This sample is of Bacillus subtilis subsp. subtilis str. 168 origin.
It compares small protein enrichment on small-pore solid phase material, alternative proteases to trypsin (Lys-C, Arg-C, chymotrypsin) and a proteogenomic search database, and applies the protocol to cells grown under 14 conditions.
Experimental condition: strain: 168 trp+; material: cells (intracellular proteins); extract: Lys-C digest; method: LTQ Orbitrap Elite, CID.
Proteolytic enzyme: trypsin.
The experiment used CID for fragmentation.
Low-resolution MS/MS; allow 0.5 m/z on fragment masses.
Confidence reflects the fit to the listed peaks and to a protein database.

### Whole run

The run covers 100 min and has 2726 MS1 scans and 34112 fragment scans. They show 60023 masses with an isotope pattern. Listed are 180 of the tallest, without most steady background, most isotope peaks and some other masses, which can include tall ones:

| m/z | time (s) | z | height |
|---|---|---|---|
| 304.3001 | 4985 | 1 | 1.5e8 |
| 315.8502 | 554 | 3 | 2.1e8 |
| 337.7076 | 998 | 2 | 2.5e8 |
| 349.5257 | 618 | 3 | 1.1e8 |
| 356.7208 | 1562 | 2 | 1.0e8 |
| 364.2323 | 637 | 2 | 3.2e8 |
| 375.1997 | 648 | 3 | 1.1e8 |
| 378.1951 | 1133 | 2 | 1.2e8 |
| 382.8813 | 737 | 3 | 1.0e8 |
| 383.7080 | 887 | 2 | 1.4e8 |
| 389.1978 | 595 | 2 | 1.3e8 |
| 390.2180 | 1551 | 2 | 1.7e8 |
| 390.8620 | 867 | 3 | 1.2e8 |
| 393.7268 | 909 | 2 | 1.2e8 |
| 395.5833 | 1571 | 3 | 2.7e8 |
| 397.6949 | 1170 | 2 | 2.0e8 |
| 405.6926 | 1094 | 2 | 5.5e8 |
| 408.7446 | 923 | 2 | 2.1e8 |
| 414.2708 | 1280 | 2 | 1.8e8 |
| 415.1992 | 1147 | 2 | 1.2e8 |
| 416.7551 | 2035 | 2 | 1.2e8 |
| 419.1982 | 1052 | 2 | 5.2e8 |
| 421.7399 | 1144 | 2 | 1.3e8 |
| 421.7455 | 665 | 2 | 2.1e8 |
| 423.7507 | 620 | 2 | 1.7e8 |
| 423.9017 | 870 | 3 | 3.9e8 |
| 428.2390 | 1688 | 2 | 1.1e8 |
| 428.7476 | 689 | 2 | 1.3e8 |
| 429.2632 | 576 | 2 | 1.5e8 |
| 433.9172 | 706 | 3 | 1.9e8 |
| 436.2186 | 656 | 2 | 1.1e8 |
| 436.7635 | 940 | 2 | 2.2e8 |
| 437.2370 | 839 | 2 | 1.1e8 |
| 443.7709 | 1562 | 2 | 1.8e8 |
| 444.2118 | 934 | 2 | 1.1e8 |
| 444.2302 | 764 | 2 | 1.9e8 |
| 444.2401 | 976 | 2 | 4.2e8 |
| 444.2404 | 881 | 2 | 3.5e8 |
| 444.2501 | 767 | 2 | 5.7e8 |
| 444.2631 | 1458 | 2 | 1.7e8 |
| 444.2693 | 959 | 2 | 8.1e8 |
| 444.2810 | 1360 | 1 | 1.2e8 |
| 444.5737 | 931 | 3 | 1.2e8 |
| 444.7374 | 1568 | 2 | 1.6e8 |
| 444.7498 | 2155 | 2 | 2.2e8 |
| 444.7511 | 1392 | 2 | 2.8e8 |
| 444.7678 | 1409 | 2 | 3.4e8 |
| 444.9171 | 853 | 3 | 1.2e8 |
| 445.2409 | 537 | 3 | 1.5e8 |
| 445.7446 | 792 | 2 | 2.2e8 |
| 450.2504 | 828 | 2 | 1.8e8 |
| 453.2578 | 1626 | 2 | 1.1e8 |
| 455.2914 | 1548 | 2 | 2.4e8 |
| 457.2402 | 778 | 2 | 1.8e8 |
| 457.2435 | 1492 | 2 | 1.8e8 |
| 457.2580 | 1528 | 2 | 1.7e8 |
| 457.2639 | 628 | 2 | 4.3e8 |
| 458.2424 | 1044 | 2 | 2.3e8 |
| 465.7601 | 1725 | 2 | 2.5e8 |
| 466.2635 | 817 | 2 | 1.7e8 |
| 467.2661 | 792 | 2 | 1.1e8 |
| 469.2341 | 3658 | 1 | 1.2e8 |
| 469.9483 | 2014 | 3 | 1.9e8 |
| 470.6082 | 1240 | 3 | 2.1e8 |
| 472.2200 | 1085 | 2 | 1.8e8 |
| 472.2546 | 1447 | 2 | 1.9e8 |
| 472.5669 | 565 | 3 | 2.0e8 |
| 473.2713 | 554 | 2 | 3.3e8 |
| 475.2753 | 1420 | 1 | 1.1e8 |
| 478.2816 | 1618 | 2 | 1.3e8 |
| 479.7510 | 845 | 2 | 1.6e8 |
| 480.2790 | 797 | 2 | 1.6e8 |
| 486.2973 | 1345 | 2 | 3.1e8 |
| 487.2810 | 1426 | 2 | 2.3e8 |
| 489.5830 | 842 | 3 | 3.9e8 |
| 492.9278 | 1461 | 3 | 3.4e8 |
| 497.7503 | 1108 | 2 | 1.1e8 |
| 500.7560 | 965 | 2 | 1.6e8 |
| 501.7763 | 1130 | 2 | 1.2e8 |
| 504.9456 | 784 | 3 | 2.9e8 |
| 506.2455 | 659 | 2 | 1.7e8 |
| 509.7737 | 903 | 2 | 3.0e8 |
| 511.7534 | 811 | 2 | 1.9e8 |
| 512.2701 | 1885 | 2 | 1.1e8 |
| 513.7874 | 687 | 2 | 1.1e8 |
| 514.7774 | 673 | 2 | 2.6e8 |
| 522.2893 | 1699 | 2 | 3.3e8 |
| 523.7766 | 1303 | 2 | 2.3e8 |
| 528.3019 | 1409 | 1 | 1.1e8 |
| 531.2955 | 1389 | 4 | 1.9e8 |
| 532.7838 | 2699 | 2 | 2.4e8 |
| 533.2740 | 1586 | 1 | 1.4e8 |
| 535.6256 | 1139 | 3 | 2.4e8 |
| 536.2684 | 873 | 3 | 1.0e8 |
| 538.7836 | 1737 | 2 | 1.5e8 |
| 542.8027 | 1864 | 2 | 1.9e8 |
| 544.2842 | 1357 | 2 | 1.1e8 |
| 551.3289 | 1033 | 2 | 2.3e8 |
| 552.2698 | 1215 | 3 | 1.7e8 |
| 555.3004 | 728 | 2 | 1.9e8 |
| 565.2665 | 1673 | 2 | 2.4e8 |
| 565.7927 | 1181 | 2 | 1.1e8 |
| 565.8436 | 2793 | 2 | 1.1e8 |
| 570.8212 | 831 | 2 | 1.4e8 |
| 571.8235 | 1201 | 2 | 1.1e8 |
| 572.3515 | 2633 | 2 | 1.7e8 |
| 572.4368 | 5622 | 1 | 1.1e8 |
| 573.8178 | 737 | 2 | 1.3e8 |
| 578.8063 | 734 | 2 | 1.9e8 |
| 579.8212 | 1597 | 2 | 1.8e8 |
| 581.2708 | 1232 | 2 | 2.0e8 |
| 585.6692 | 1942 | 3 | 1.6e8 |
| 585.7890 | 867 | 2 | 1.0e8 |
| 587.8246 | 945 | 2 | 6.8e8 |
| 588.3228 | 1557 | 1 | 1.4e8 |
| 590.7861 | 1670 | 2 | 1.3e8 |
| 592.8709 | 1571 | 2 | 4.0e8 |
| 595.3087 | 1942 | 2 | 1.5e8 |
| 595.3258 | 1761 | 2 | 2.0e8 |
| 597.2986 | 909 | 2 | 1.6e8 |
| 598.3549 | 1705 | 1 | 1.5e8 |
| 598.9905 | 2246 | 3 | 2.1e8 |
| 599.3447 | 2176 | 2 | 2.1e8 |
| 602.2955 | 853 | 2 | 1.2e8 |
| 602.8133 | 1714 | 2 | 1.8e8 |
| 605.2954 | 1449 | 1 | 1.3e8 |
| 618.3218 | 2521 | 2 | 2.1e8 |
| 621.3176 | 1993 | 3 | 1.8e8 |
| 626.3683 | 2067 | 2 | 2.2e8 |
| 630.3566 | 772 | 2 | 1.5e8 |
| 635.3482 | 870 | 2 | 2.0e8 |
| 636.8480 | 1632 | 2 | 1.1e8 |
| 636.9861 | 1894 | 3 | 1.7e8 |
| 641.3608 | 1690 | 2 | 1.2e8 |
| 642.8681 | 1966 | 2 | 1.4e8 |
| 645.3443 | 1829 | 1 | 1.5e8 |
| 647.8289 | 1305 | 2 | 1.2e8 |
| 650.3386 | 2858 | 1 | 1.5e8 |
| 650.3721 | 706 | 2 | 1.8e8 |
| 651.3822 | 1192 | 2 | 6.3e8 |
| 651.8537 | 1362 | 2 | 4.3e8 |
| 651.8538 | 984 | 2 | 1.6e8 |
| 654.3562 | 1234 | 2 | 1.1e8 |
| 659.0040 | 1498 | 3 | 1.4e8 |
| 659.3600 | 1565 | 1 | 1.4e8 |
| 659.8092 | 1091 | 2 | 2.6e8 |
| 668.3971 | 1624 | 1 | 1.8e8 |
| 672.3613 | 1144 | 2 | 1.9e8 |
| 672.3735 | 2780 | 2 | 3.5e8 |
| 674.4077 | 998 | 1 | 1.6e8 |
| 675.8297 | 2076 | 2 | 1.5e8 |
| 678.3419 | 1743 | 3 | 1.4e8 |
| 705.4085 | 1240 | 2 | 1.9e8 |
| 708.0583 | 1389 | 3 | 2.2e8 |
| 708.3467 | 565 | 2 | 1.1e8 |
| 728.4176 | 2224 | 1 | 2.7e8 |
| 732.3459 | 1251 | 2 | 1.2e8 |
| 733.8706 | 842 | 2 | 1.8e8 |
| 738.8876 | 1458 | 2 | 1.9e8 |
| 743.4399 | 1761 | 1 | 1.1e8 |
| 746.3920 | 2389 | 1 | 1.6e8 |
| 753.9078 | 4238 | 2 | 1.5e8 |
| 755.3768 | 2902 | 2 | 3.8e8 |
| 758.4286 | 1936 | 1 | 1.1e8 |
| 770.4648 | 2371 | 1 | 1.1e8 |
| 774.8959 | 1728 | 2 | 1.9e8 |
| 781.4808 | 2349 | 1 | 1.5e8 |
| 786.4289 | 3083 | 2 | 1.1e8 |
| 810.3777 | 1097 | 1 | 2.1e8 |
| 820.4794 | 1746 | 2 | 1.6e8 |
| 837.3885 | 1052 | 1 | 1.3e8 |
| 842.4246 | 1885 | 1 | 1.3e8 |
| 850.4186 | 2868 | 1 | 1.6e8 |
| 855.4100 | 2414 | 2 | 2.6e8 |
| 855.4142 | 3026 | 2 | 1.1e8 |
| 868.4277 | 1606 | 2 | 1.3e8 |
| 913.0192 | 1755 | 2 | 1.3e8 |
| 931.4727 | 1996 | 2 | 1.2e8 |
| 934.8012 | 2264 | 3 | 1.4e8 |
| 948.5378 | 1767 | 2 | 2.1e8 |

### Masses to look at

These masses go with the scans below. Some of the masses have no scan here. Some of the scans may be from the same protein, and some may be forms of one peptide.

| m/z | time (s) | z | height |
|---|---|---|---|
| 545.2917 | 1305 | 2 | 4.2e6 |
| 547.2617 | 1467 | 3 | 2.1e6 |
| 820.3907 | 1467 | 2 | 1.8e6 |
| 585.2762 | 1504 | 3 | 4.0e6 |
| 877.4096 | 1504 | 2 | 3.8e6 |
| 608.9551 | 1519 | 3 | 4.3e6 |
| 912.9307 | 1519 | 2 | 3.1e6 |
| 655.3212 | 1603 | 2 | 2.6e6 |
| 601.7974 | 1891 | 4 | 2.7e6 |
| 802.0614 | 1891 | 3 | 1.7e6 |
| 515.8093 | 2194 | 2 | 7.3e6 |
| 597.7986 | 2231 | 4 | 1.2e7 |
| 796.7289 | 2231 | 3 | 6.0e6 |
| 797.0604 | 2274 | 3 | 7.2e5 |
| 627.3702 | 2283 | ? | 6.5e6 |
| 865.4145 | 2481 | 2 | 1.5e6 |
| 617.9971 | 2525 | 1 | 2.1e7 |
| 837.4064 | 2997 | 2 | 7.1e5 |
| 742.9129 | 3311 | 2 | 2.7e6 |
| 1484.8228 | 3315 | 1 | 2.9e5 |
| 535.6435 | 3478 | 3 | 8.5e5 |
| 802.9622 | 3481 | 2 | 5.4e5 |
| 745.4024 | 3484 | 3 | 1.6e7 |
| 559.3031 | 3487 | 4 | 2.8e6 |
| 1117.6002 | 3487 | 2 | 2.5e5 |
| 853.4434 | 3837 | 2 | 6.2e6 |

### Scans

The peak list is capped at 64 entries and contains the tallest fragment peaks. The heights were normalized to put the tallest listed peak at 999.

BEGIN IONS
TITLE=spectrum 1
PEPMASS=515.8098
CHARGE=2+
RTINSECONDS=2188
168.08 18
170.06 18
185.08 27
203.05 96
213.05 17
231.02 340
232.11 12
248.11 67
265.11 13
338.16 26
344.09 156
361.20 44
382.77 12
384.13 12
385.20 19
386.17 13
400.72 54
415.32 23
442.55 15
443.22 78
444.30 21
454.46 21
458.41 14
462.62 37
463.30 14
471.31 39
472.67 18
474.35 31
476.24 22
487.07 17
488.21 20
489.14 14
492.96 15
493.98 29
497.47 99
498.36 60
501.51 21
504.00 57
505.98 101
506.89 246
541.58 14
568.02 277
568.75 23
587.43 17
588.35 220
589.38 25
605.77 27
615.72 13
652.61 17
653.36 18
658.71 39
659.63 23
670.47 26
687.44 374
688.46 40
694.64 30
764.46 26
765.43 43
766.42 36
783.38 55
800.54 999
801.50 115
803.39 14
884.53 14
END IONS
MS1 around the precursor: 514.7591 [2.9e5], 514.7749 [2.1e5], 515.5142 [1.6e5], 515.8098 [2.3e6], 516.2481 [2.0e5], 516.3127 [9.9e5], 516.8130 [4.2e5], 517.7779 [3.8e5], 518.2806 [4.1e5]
Peak identities: {"y2 +TK": 248.11, "y3 +L": 361.20, "y4 +I": 474.35, "y5 +N": 588.35, "y6 +V": 687.44, "y7 +L": 800.54, "y7(2+)": 400.72, "b2 +TE": 231.02, "b3 +L": 344.09, "b4 +V": 443.22, "b7 +NIL": 783.38, "b7-H2O": 765.43, "a2": 203.05, "precursor-H2O(2+)": 506.89, "b4+i": 444.30, "y5+i": 589.38, "y6+i": 688.46, "y7+i": 801.50}
Possible sequences:
1. TELVNILTK: high
Source protein: Uncharacterized protein YjlC (yjlC, O34633)

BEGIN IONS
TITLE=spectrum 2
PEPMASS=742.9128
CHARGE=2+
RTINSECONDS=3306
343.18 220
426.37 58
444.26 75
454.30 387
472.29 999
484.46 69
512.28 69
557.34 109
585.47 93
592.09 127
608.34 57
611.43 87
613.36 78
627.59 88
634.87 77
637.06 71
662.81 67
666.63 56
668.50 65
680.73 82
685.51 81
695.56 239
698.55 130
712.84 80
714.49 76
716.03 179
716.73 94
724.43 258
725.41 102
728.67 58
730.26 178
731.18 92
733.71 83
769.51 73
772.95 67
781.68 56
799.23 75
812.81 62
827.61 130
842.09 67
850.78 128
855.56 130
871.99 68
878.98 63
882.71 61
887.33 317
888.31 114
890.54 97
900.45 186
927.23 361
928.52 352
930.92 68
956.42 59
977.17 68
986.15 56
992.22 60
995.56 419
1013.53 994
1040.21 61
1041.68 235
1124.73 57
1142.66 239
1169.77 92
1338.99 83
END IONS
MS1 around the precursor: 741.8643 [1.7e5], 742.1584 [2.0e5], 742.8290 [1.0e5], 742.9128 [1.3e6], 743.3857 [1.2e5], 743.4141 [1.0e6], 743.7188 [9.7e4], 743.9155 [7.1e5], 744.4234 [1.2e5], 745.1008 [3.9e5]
Peak identities: {"y3 +PVK": 343.18, "y4 +E": 472.29, "y6 +IL": 698.55, "y7 +E": 827.61, "y8 +T": 928.52, "y9 +I": 1041.68, "y11 +GA": 1169.77, "y12(2+) +V": 634.87, "y13(2+) +T": 685.51, "b5": 444.26, "b6 +I": 557.34, "b9 +TEI": 900.45, "b10 +L": 1013.53, "b11 +E": 1142.66, "y4-H2O": 454.30, "b5-H2O": 426.37, "b8-H2O": 769.51, "b10-H2O": 995.56, "b11-H2O": 1124.73, "y5 or y11(2+)": 585.47}
Possible sequences:
1. DTVGAITEILEPVK: high
Source protein: Uncharacterized protein YjlC (yjlC, O34633)

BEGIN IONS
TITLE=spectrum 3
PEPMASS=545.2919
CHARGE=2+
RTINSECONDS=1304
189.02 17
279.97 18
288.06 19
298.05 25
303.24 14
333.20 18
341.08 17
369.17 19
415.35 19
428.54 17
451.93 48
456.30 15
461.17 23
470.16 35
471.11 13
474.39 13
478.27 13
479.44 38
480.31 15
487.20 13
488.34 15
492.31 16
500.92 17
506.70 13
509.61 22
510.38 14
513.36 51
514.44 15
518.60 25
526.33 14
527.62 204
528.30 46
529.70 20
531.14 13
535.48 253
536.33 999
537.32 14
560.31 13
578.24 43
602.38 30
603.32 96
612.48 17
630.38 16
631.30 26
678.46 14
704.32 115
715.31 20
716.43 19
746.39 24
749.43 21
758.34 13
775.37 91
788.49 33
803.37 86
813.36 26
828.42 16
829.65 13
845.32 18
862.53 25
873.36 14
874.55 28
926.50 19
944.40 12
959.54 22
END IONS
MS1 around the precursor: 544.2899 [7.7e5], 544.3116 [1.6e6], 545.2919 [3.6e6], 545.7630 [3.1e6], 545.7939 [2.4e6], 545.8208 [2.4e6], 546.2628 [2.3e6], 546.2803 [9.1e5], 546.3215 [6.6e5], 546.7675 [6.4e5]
Peak identities: {"y5": 603.32, "y6 +T": 704.32, "y7 +A": 775.37, "y8 +V": 874.55, "b6": 602.38, "b3-NH3": 298.05, "b8-NH3": 813.36, "precursor-H2O(2+)": 536.33}
Possible sequences:
1. QSVATDEVLK: high
Source protein: Uncharacterized protein YjlC (yjlC, O34633)

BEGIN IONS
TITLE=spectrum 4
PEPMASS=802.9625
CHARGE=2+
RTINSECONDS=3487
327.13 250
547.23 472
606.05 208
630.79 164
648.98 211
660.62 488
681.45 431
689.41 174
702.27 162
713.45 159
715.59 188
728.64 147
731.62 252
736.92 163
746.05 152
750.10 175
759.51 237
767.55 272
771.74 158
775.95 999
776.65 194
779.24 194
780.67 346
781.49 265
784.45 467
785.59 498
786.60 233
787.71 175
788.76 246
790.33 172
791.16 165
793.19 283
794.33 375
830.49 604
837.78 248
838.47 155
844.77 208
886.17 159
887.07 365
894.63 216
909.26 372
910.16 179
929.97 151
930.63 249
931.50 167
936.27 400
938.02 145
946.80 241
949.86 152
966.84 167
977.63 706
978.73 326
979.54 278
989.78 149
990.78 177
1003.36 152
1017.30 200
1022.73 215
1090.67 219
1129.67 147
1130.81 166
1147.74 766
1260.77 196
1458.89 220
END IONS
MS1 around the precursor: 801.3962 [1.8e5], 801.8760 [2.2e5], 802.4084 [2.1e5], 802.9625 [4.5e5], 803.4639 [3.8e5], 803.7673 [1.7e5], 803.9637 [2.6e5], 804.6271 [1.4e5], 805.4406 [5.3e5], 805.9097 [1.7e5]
Peak identities: {"y4": 547.23, "y5 +L": 660.62, "y7 +GL": 830.49, "y8 +F": 977.63, "y9 +L": 1090.67, "y10 +G": 1147.74, "y11 +I": 1260.77, "y12(2+) +T": 681.45, "y13(2+) +E": 746.05, "b13": 1458.89, "b3-H2O": 327.13, "precursor-H2O(2+)": 794.33, "y8+i": 978.73}
Possible sequences:
1. NETIGLFGLLRMLK: high
Source protein: Uncharacterized protein YjlC (yjlC, O34633)

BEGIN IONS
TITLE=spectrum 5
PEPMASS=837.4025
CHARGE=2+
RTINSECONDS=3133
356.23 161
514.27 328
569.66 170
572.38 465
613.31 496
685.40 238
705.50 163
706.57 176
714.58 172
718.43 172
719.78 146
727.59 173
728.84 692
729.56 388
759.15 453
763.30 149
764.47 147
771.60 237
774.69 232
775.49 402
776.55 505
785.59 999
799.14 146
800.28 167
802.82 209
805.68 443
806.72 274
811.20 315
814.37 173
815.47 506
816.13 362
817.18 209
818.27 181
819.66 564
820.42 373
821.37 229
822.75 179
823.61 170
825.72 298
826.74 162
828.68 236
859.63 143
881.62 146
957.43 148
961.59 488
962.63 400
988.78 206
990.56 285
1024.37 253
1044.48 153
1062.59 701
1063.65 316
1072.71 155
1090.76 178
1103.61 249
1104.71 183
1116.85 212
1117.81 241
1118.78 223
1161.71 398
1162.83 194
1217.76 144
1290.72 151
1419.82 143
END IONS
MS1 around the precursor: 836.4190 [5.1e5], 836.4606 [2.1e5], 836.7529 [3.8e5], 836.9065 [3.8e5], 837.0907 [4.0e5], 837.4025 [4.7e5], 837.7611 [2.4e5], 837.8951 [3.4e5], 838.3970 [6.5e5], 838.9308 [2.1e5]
Peak identities: {"y7": 775.49, "y9 +SV": 961.59, "y10 +Q(+0.98)": 1090.76, "y11 +A": 1161.71, "b7": 800.28, "y12-H2O": 1290.72, "a6": 685.40, "precursor-H2O(2+)": 828.68, "y11+i": 1162.83}
Possible sequences:
1. SYDFAQ(+0.98)SVATDEVLK: low
Source protein: Uncharacterized protein YjlC (yjlC, O34633), if the peptide is right

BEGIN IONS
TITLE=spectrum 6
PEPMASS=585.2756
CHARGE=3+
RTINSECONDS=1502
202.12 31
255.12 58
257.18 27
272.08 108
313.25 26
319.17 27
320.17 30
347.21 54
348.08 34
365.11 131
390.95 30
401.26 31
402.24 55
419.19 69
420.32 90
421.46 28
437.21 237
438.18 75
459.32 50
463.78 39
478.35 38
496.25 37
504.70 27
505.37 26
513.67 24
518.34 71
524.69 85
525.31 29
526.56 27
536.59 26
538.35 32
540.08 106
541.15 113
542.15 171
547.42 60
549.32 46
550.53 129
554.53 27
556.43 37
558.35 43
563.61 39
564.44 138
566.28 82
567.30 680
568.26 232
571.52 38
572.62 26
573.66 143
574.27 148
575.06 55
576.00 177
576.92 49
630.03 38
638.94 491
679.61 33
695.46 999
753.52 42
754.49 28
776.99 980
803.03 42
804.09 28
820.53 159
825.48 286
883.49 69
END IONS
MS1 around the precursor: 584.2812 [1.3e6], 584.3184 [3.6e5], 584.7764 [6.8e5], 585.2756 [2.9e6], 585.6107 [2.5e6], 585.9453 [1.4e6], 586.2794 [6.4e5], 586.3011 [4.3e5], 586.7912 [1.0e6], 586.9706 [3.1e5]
Peak identities: {"y7(2+)": 459.32, "y8(2+) +M": 524.69, "y9(2+) +V": 574.27, "y10(2+) +E": 638.94, "y11(2+) +L": 695.46, "y12(2+) +Y": 776.99, "y13(2+) +S": 820.53, "b2 +NS": 202.12, "b3 +Y": 365.11, "b4 +L": 478.35, "b9(2+)": 541.15}
Possible sequences:
1. NSYLEVMNERENQK: high
Source protein: Uncharacterized protein YjlC (yjlC, O34633)

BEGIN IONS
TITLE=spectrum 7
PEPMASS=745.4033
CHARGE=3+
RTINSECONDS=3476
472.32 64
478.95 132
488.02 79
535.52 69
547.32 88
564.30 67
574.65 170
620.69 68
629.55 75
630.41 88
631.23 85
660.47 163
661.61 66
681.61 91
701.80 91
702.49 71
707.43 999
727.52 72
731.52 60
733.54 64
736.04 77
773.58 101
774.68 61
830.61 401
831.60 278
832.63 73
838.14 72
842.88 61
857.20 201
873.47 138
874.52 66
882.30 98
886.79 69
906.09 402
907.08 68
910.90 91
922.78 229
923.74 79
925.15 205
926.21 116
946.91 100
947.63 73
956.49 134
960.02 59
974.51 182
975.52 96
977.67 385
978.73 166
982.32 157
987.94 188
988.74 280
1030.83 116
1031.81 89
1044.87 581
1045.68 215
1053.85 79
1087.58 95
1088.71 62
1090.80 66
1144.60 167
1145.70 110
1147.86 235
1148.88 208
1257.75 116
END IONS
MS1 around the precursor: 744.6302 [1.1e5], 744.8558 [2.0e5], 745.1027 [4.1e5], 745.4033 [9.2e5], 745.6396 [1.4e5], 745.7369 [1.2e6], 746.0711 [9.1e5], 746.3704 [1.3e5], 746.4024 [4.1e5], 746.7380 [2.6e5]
Compared with scan 4, this peptide measures about 629.28 Da heavier. Recurring here: scan 4's y4, y5, y7, y8, y9, y10 and y12(2+).
Peak identities: {"y4": 547.32, "y5 +L": 660.47, "y6 +L": 773.58, "y7 +G": 830.61, "y8 +F": 977.67, "y9 +L": 1090.80, "y10 +G": 1147.86, "y10(2+)": 574.65, "y12(2+) +TI": 681.61, "y16(2+)": 882.30, "y17(2+) +E": 946.91, "y18(2+) +A": 982.32, "y19(3+) +R": 707.43, "b4": 472.32, "b6 +AS": 630.41, "b8 +NE": 873.47, "b9 +T": 974.51, "b10 +I": 1087.58, "b11 +G": 1144.60, "b12 +L": 1257.75, "b12(2+)": 629.55, "b14(2+) +FG": 731.52, "b17(2+) +LLR": 922.78, "b18(2+) +M": 987.94, "b19(2+) +L": 1044.87, "b9-H2O": 956.49, "y5+i": 661.61, "y6+i": 774.68, "y7+i": 831.60, "b8+i": 874.52, "b9+i": 975.52, "y8+i": 978.73, "b10+i": 1088.71, "b11+i": 1145.70, "y10+i": 1148.88}
Possible sequences:
1. DRAEASNETIGLFGLLRMLK: high
Source protein: Uncharacterized protein YjlC (yjlC, O34633)

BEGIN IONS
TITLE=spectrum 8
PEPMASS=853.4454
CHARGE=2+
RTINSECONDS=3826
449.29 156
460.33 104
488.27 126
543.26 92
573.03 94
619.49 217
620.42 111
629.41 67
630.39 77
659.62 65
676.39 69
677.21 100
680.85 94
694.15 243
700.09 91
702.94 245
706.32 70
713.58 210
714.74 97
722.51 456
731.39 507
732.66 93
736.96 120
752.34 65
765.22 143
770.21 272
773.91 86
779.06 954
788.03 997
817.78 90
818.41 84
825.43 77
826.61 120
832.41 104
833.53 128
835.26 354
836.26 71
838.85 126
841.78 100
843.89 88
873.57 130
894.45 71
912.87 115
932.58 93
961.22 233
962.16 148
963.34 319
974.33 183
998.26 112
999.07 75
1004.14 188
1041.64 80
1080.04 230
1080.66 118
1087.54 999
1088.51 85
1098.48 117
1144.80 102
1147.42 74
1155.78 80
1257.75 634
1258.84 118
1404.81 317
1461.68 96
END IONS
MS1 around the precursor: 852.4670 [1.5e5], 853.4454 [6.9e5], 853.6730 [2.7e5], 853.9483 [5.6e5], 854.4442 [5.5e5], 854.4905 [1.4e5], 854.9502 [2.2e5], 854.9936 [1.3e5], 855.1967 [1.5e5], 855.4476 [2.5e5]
Compared with scan 7, the neutral mass is about 528.31 Da lighter. The peaks in common include scan 7's b6, b8, b9, b10, b12, b12(2+) and b14(2+). Shifted by that mass: that scan's y8 to 449.29 (y4 here), y10 to 619.49 (y6 here).
Peak identities: {"y4": 449.29, "y6 +GL": 619.49, "y7 +I": 732.66, "y8 +T": 833.53, "b5": 543.26, "b6 +S": 630.39, "b8 +NE": 873.57, "b9 +T": 974.33, "b10 +I": 1087.54, "b11(2+) +G": 573.03, "b12 +L": 1257.75, "b12(2+)": 629.41, "b13 +F": 1404.81, "b14 +G": 1461.68, "b14(2+)": 731.39, "b15(2+) +L": 788.03, "y6+i": 620.42, "b10+i": 1088.51, "b12+i": 1258.84}
Possible sequences:
1. DRAEASNETIGLFGLL: high
Source protein: Uncharacterized protein YjlC (yjlC, O34633)

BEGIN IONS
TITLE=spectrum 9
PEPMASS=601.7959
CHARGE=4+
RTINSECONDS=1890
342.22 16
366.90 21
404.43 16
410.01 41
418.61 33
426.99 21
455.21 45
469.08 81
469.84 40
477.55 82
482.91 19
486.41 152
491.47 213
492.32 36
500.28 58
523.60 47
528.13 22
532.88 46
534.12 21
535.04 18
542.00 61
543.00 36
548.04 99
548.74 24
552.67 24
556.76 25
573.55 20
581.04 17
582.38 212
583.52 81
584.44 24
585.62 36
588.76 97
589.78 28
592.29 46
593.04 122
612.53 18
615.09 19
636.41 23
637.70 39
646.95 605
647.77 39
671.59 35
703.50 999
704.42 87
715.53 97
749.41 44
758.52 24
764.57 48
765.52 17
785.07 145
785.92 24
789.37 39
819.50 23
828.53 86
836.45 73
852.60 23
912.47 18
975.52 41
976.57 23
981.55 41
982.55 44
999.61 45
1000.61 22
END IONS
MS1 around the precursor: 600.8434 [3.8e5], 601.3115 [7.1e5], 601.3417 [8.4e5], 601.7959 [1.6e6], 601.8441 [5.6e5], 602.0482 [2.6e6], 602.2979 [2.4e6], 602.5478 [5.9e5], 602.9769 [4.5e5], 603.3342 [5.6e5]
Peak identities: {"y9(2+)": 582.38, "y10(2+) +E": 646.95, "y11(2+) +L": 703.50, "y12(2+) +Y": 785.07, "y13(2+) +S": 828.53, "y17(3+)": 715.53, "b6": 749.41, "b7 +S": 836.45, "b9(2+) +YL": 556.76, "b9-H2O(2+)": 548.04}
Possible sequences:
1. LFRFANSYLEVM(+15.99)NERENQK: fairly high
Source protein: Uncharacterized protein YjlC (yjlC, O34633)

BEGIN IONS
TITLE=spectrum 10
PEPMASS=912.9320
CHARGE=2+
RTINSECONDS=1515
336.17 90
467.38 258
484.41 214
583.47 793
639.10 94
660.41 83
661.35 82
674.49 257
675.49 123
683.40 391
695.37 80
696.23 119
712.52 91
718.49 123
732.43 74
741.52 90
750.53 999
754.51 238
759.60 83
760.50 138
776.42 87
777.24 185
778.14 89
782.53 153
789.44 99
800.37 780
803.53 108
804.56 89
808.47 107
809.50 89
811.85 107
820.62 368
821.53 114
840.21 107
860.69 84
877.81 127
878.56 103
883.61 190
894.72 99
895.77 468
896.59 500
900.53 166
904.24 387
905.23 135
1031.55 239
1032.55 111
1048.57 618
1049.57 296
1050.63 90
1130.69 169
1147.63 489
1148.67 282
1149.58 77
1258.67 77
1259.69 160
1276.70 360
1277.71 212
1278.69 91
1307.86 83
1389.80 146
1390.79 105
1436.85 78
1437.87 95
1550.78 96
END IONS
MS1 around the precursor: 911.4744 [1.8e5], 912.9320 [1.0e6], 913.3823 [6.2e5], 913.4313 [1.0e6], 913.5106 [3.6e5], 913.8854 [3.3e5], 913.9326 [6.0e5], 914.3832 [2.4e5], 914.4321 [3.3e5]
Compared with scan 6, the neutral mass is about 71.04 Da heavier. Recurring here: scan 6's y10(2+), y11(2+), y12(2+) and y13(2+).
Peak identities: {"y5": 674.49, "y6 +E": 803.53, "y8 +MN": 1048.57, "y9 +V": 1147.63, "y10 +E": 1276.70, "y10(2+)": 639.10, "y11 +L": 1389.80, "y11(2+)": 695.37, "y12(2+) +Y": 777.24, "y13(2+) +S": 820.62, "b12": 1436.85, "b13 +N": 1550.78, "y7-NH3": 900.53, "y8-NH3": 1031.55, "y10-H2O": 1258.67, "y10-NH3": 1259.69, "b6-H2O": 660.41, "b7-NH3": 760.50, "precursor-H2O(2+)": 904.24, "y5+i": 675.49, "y8-NH3+i": 1032.55, "y8+i": 1049.57, "y9+i": 1148.67, "y10+i": 1277.71, "y11+i": 1390.79}
Possible sequences:
1. ANSYLEVMNERENQK: high
Source protein: Uncharacterized protein YjlC (yjlC, O34633)

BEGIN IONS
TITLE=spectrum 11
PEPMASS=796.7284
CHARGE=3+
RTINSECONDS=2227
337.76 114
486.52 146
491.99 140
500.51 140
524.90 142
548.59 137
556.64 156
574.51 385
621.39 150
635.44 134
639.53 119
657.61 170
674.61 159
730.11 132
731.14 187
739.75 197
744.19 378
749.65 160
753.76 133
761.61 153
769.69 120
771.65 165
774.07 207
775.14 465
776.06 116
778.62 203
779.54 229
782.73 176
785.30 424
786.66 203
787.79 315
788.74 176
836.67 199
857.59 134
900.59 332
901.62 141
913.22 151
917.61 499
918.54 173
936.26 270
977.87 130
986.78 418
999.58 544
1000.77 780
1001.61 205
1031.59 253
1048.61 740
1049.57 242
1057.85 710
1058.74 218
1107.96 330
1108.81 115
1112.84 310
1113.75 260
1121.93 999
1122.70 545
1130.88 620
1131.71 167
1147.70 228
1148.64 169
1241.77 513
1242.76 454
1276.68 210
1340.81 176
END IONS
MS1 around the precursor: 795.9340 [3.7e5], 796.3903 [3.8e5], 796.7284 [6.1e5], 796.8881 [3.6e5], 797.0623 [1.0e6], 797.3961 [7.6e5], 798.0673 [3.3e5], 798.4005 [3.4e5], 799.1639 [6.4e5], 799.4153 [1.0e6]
Against scan 9, this peptide measures about 15.99 Da lighter. Recurring here: that scan's b6 and b7. Shifted by that mass, divided by the ion's charge: that scan's y9(2+) to 574.51.
Peak identities: {"y5": 674.61, "y5(2+)": 337.76, "y7 +NE": 917.61, "y8 +M": 1048.61, "y8(2+)": 524.90, "y9 +V": 1147.70, "y9(2+)": 574.51, "y10 +E": 1276.68, "y15(2+)": 913.22, "y16(2+) +F": 986.78, "b5": 635.44, "b6 +N": 749.65, "b7 +S": 836.67, "b8 +Y": 999.58, "b8(2+)": 500.51, "b10 +LE": 1241.77, "b10(2+)": 621.39, "b11 +V": 1340.81, "b15(2+)": 936.26, "b16(2+) +E": 1000.77, "b17(2+) +N": 1057.85, "b18(2+) +Q": 1121.93, "y8-NH3": 1031.59, "b9 or b18-H2O(2+)": 1112.84, "y7+i": 918.54, "y8+i": 1049.57, "y9+i": 1148.64, "b10+i": 1242.76}
Possible sequences:
1. LFRFANSYLEVMNERENQK: high
Source protein: Uncharacterized protein YjlC (yjlC, O34633)

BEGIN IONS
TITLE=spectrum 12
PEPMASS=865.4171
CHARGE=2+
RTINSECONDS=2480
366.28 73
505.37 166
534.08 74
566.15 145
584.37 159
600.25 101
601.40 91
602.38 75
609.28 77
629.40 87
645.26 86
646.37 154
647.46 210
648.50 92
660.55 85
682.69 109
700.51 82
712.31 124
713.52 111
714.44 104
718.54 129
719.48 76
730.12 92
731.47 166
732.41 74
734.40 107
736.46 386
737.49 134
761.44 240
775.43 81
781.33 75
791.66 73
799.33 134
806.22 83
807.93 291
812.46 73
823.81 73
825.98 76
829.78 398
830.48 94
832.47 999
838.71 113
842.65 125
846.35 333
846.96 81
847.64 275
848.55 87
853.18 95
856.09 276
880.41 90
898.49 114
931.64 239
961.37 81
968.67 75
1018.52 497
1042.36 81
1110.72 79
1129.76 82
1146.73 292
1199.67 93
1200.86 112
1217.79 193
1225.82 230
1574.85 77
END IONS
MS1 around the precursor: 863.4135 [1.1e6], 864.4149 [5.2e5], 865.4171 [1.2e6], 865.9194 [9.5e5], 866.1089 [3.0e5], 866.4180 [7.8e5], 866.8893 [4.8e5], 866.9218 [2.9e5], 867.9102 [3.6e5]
Peak identities: {"y5": 660.55, "y6 +T": 761.44, "y7 +A": 832.47, "y8 +V": 931.64, "y9 +S": 1018.52, "y10 +Q": 1146.73, "y11 +A": 1217.79, "y11(2+)": 609.28, "b3 +SYD": 366.28, "b5 +FA": 584.37, "b6 +Q": 712.31, "b7 +S": 799.33, "b8 +V": 898.49, "y11-H2O": 1199.67, "b5-H2O": 566.15, "b7-H2O": 781.33, "b8-H2O": 880.41}
Possible sequences:
1. SYDFAQSVATDE(+57.02)VLK: very low
2. SYDFAQSVATD(+57.02)EVLK: very low
Source protein: Uncharacterized protein YjlC (yjlC, O34633), if the peptide is right

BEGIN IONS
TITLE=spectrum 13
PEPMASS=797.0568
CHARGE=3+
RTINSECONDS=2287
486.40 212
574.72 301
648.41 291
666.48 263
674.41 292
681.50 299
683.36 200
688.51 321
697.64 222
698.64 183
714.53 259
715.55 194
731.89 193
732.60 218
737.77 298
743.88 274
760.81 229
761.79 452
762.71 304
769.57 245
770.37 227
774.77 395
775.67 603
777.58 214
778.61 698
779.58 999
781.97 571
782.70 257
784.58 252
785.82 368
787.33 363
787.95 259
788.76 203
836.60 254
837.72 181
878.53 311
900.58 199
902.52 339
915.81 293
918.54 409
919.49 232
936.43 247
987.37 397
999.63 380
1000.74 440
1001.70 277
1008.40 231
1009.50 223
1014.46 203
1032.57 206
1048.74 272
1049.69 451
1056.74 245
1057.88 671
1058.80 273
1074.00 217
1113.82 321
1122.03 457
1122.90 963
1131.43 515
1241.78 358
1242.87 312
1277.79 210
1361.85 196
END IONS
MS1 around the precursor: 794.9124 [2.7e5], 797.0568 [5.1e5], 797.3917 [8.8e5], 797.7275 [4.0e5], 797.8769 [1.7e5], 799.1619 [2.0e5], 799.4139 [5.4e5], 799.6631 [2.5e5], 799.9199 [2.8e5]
Peak identities: {"y5": 674.41, "y7 +N(+0.98)E": 918.54, "y8 +M": 1049.69, "y9(2+) +V": 574.72, "y10 +E": 1277.79, "y12(2+) +YL": 777.58, "y16(2+)": 987.37, "b7": 836.60, "b8 +Y": 999.63, "b10 +LE": 1241.78, "b15(2+)": 936.43, "b18(2+) +ENQ": 1122.03, "y7-H2O": 900.58, "y8-NH3": 1032.57, "y7+i": 919.49, "b10+i": 1242.87}
Possible sequences:
1. LFRFANSYLEVMN(+0.98)ERENQK: low
2. LFRFANSYLEVMNEREN(+0.98)QK: very low
3. LFRFANSYLEVMNER(+0.98)ENQK: very low
4. LFRFANSYLEVMNERENQ(+0.98)K: very low
Source protein: Uncharacterized protein YjlC (yjlC, O34633)

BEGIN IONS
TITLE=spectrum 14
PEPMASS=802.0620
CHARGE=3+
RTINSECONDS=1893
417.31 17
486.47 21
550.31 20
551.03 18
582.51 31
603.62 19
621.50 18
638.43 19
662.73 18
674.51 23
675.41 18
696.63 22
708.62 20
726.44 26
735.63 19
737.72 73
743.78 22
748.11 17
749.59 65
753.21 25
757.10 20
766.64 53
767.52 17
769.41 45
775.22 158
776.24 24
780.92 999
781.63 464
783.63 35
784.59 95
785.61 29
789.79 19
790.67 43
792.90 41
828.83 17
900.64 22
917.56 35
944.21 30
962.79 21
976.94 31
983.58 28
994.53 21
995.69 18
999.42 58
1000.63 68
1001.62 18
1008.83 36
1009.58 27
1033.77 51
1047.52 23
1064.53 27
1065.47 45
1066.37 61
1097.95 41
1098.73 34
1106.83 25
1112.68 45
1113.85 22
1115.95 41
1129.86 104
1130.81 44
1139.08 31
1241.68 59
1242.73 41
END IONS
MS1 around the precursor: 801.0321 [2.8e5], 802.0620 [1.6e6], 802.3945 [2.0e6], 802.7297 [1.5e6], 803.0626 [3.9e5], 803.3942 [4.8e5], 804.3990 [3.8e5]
Same neutral mass as scan 9, in a different charge state and at about the same time. Shared peaks include that scan's b6, y9(2+) and y12(2+).
Peak identities: {"y5": 674.51, "y7 +NE": 917.56, "y8 +M(+15.99)": 1064.53, "y9(2+) +V": 582.51, "y12(2+) +YLE": 784.59, "y16(2+)": 994.53, "b3 +LFR": 417.31, "b6 +FAN": 749.59, "b9 +SYL": 1112.68, "b10 +E": 1241.68, "b15(2+)": 944.21, "b18(2+) +ENQ": 1129.86, "y8-NH3": 1047.52, "b9+i": 1113.85, "b10+i": 1242.73}
Possible sequences:
1. LFRFANSYLEVM(+15.99)NERENQK: high
Source protein: Uncharacterized protein YjlC (yjlC, O34633)

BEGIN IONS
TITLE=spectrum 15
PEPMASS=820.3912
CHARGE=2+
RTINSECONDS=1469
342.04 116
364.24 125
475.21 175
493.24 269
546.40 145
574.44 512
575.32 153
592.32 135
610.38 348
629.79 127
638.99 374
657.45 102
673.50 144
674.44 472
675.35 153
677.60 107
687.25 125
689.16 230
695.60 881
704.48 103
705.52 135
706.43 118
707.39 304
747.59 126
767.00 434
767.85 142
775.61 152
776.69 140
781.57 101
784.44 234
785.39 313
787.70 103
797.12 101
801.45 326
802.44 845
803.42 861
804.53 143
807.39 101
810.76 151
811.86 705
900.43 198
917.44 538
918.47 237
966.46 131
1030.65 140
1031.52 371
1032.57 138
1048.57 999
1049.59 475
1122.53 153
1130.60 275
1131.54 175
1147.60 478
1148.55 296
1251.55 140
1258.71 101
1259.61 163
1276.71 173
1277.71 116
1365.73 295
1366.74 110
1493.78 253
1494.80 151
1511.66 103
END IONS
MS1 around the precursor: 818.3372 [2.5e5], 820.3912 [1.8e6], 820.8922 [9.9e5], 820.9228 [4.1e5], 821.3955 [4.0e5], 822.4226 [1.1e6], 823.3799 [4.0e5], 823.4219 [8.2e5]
Against scan 6, the neutral mass is about 114.04 Da lighter. Shared peaks include that scan's y10(2+) and y11(2+). Shifted by that mass: that scan's b4 to 364.24 (b3 here).
Peak identities: {"y5": 674.44, "y6 +E": 803.42, "y7 +N": 917.44, "y8 +M": 1048.57, "y9 +V": 1147.60, "y10 +E": 1276.71, "y10(2+)": 638.99, "y11(2+) +L": 695.60, "b3 +SYL": 364.24, "b4 +E": 493.24, "b5 +V": 592.32, "b8 +MNE": 966.46, "b9 +R": 1122.53, "b10 +E": 1251.55, "b11 +N": 1365.73, "b12 +Q": 1493.78, "b12(2+)": 747.59, "y5-NH3": 657.45, "y7-NH3": 900.43, "y8-NH3": 1031.52, "y9-NH3": 1130.60, "y10-NH3": 1259.61, "b4-H2O": 475.21, "y9(2+) or b5-H2O": 574.44, "precursor-H2O(2+)": 811.86, "y5+i": 675.35, "y6+i": 804.53, "y7+i": 918.47, "y8-NH3+i": 1032.57, "y8+i": 1049.59, "y9-NH3+i": 1131.54, "y9+i": 1148.55, "y10+i": 1277.71, "b11+i": 1366.74, "b12+i": 1494.80}
Possible sequences:
1. SYLEVMNERENQK: high
Source protein: Uncharacterized protein YjlC (yjlC, O34633)

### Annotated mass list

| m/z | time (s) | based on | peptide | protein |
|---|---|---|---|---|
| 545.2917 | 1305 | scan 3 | QSVATDEVLK | yjlC |
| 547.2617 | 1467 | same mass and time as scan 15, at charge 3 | SYLEVMNERENQK | yjlC |
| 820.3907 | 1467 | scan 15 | SYLEVMNERENQK | yjlC |
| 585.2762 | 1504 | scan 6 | NSYLEVMNERENQK | yjlC |
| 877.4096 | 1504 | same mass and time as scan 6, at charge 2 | NSYLEVMNERENQK | yjlC |
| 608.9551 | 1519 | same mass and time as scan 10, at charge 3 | ANSYLEVMNERENQK | yjlC |
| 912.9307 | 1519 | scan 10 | ANSYLEVMNERENQK | yjlC |
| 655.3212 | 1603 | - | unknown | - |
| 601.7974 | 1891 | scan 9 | LFRFANSYLEVM(+15.99)NERENQK | yjlC |
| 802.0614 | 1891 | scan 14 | LFRFANSYLEVM(+15.99)NERENQK | yjlC |
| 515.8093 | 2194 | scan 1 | TELVNILTK | yjlC |
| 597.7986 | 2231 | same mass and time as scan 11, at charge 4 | LFRFANSYLEVMNERENQK | yjlC |
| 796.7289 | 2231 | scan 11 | LFRFANSYLEVMNERENQK | yjlC |
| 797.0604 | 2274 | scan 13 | LFRFANSYLEVMN(+0.98)ERENQK (site uncertain) | yjlC |
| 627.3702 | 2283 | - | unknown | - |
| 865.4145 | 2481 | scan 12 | SYDFAQSVATDE(+57.02)VLK (only a guess) | yjlC, if the peptide is right |
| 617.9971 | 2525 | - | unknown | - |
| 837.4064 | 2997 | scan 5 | SYDFAQ(+0.98)SVATDEVLK (only a guess) | yjlC, if the peptide is right |
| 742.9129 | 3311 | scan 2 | DTVGAITEILEPVK | yjlC |
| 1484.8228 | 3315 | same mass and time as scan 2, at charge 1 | DTVGAITEILEPVK | yjlC |
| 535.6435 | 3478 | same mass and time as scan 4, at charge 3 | NETIGLFGLLRMLK | yjlC |
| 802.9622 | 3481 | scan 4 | NETIGLFGLLRMLK | yjlC |
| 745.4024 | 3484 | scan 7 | DRAEASNETIGLFGLLRMLK | yjlC |
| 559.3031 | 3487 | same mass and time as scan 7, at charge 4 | DRAEASNETIGLFGLLRMLK | yjlC |
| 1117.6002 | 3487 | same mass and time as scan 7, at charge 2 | DRAEASNETIGLFGLLRMLK | yjlC |
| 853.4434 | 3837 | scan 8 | DRAEASNETIGLFGLL | yjlC |

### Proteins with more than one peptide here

- Scans 1, 2, 3, 4, 6, 7, 8, 9, 10, 11, 13, 14 and 15: 10 peptides of Uncharacterized protein YjlC (yjlC, O34633). These scans cover residues 43-51, 57-66, 68-81, 96-115 and 122-140 of its 140 residues. Scans 5 and 12 may belong here too.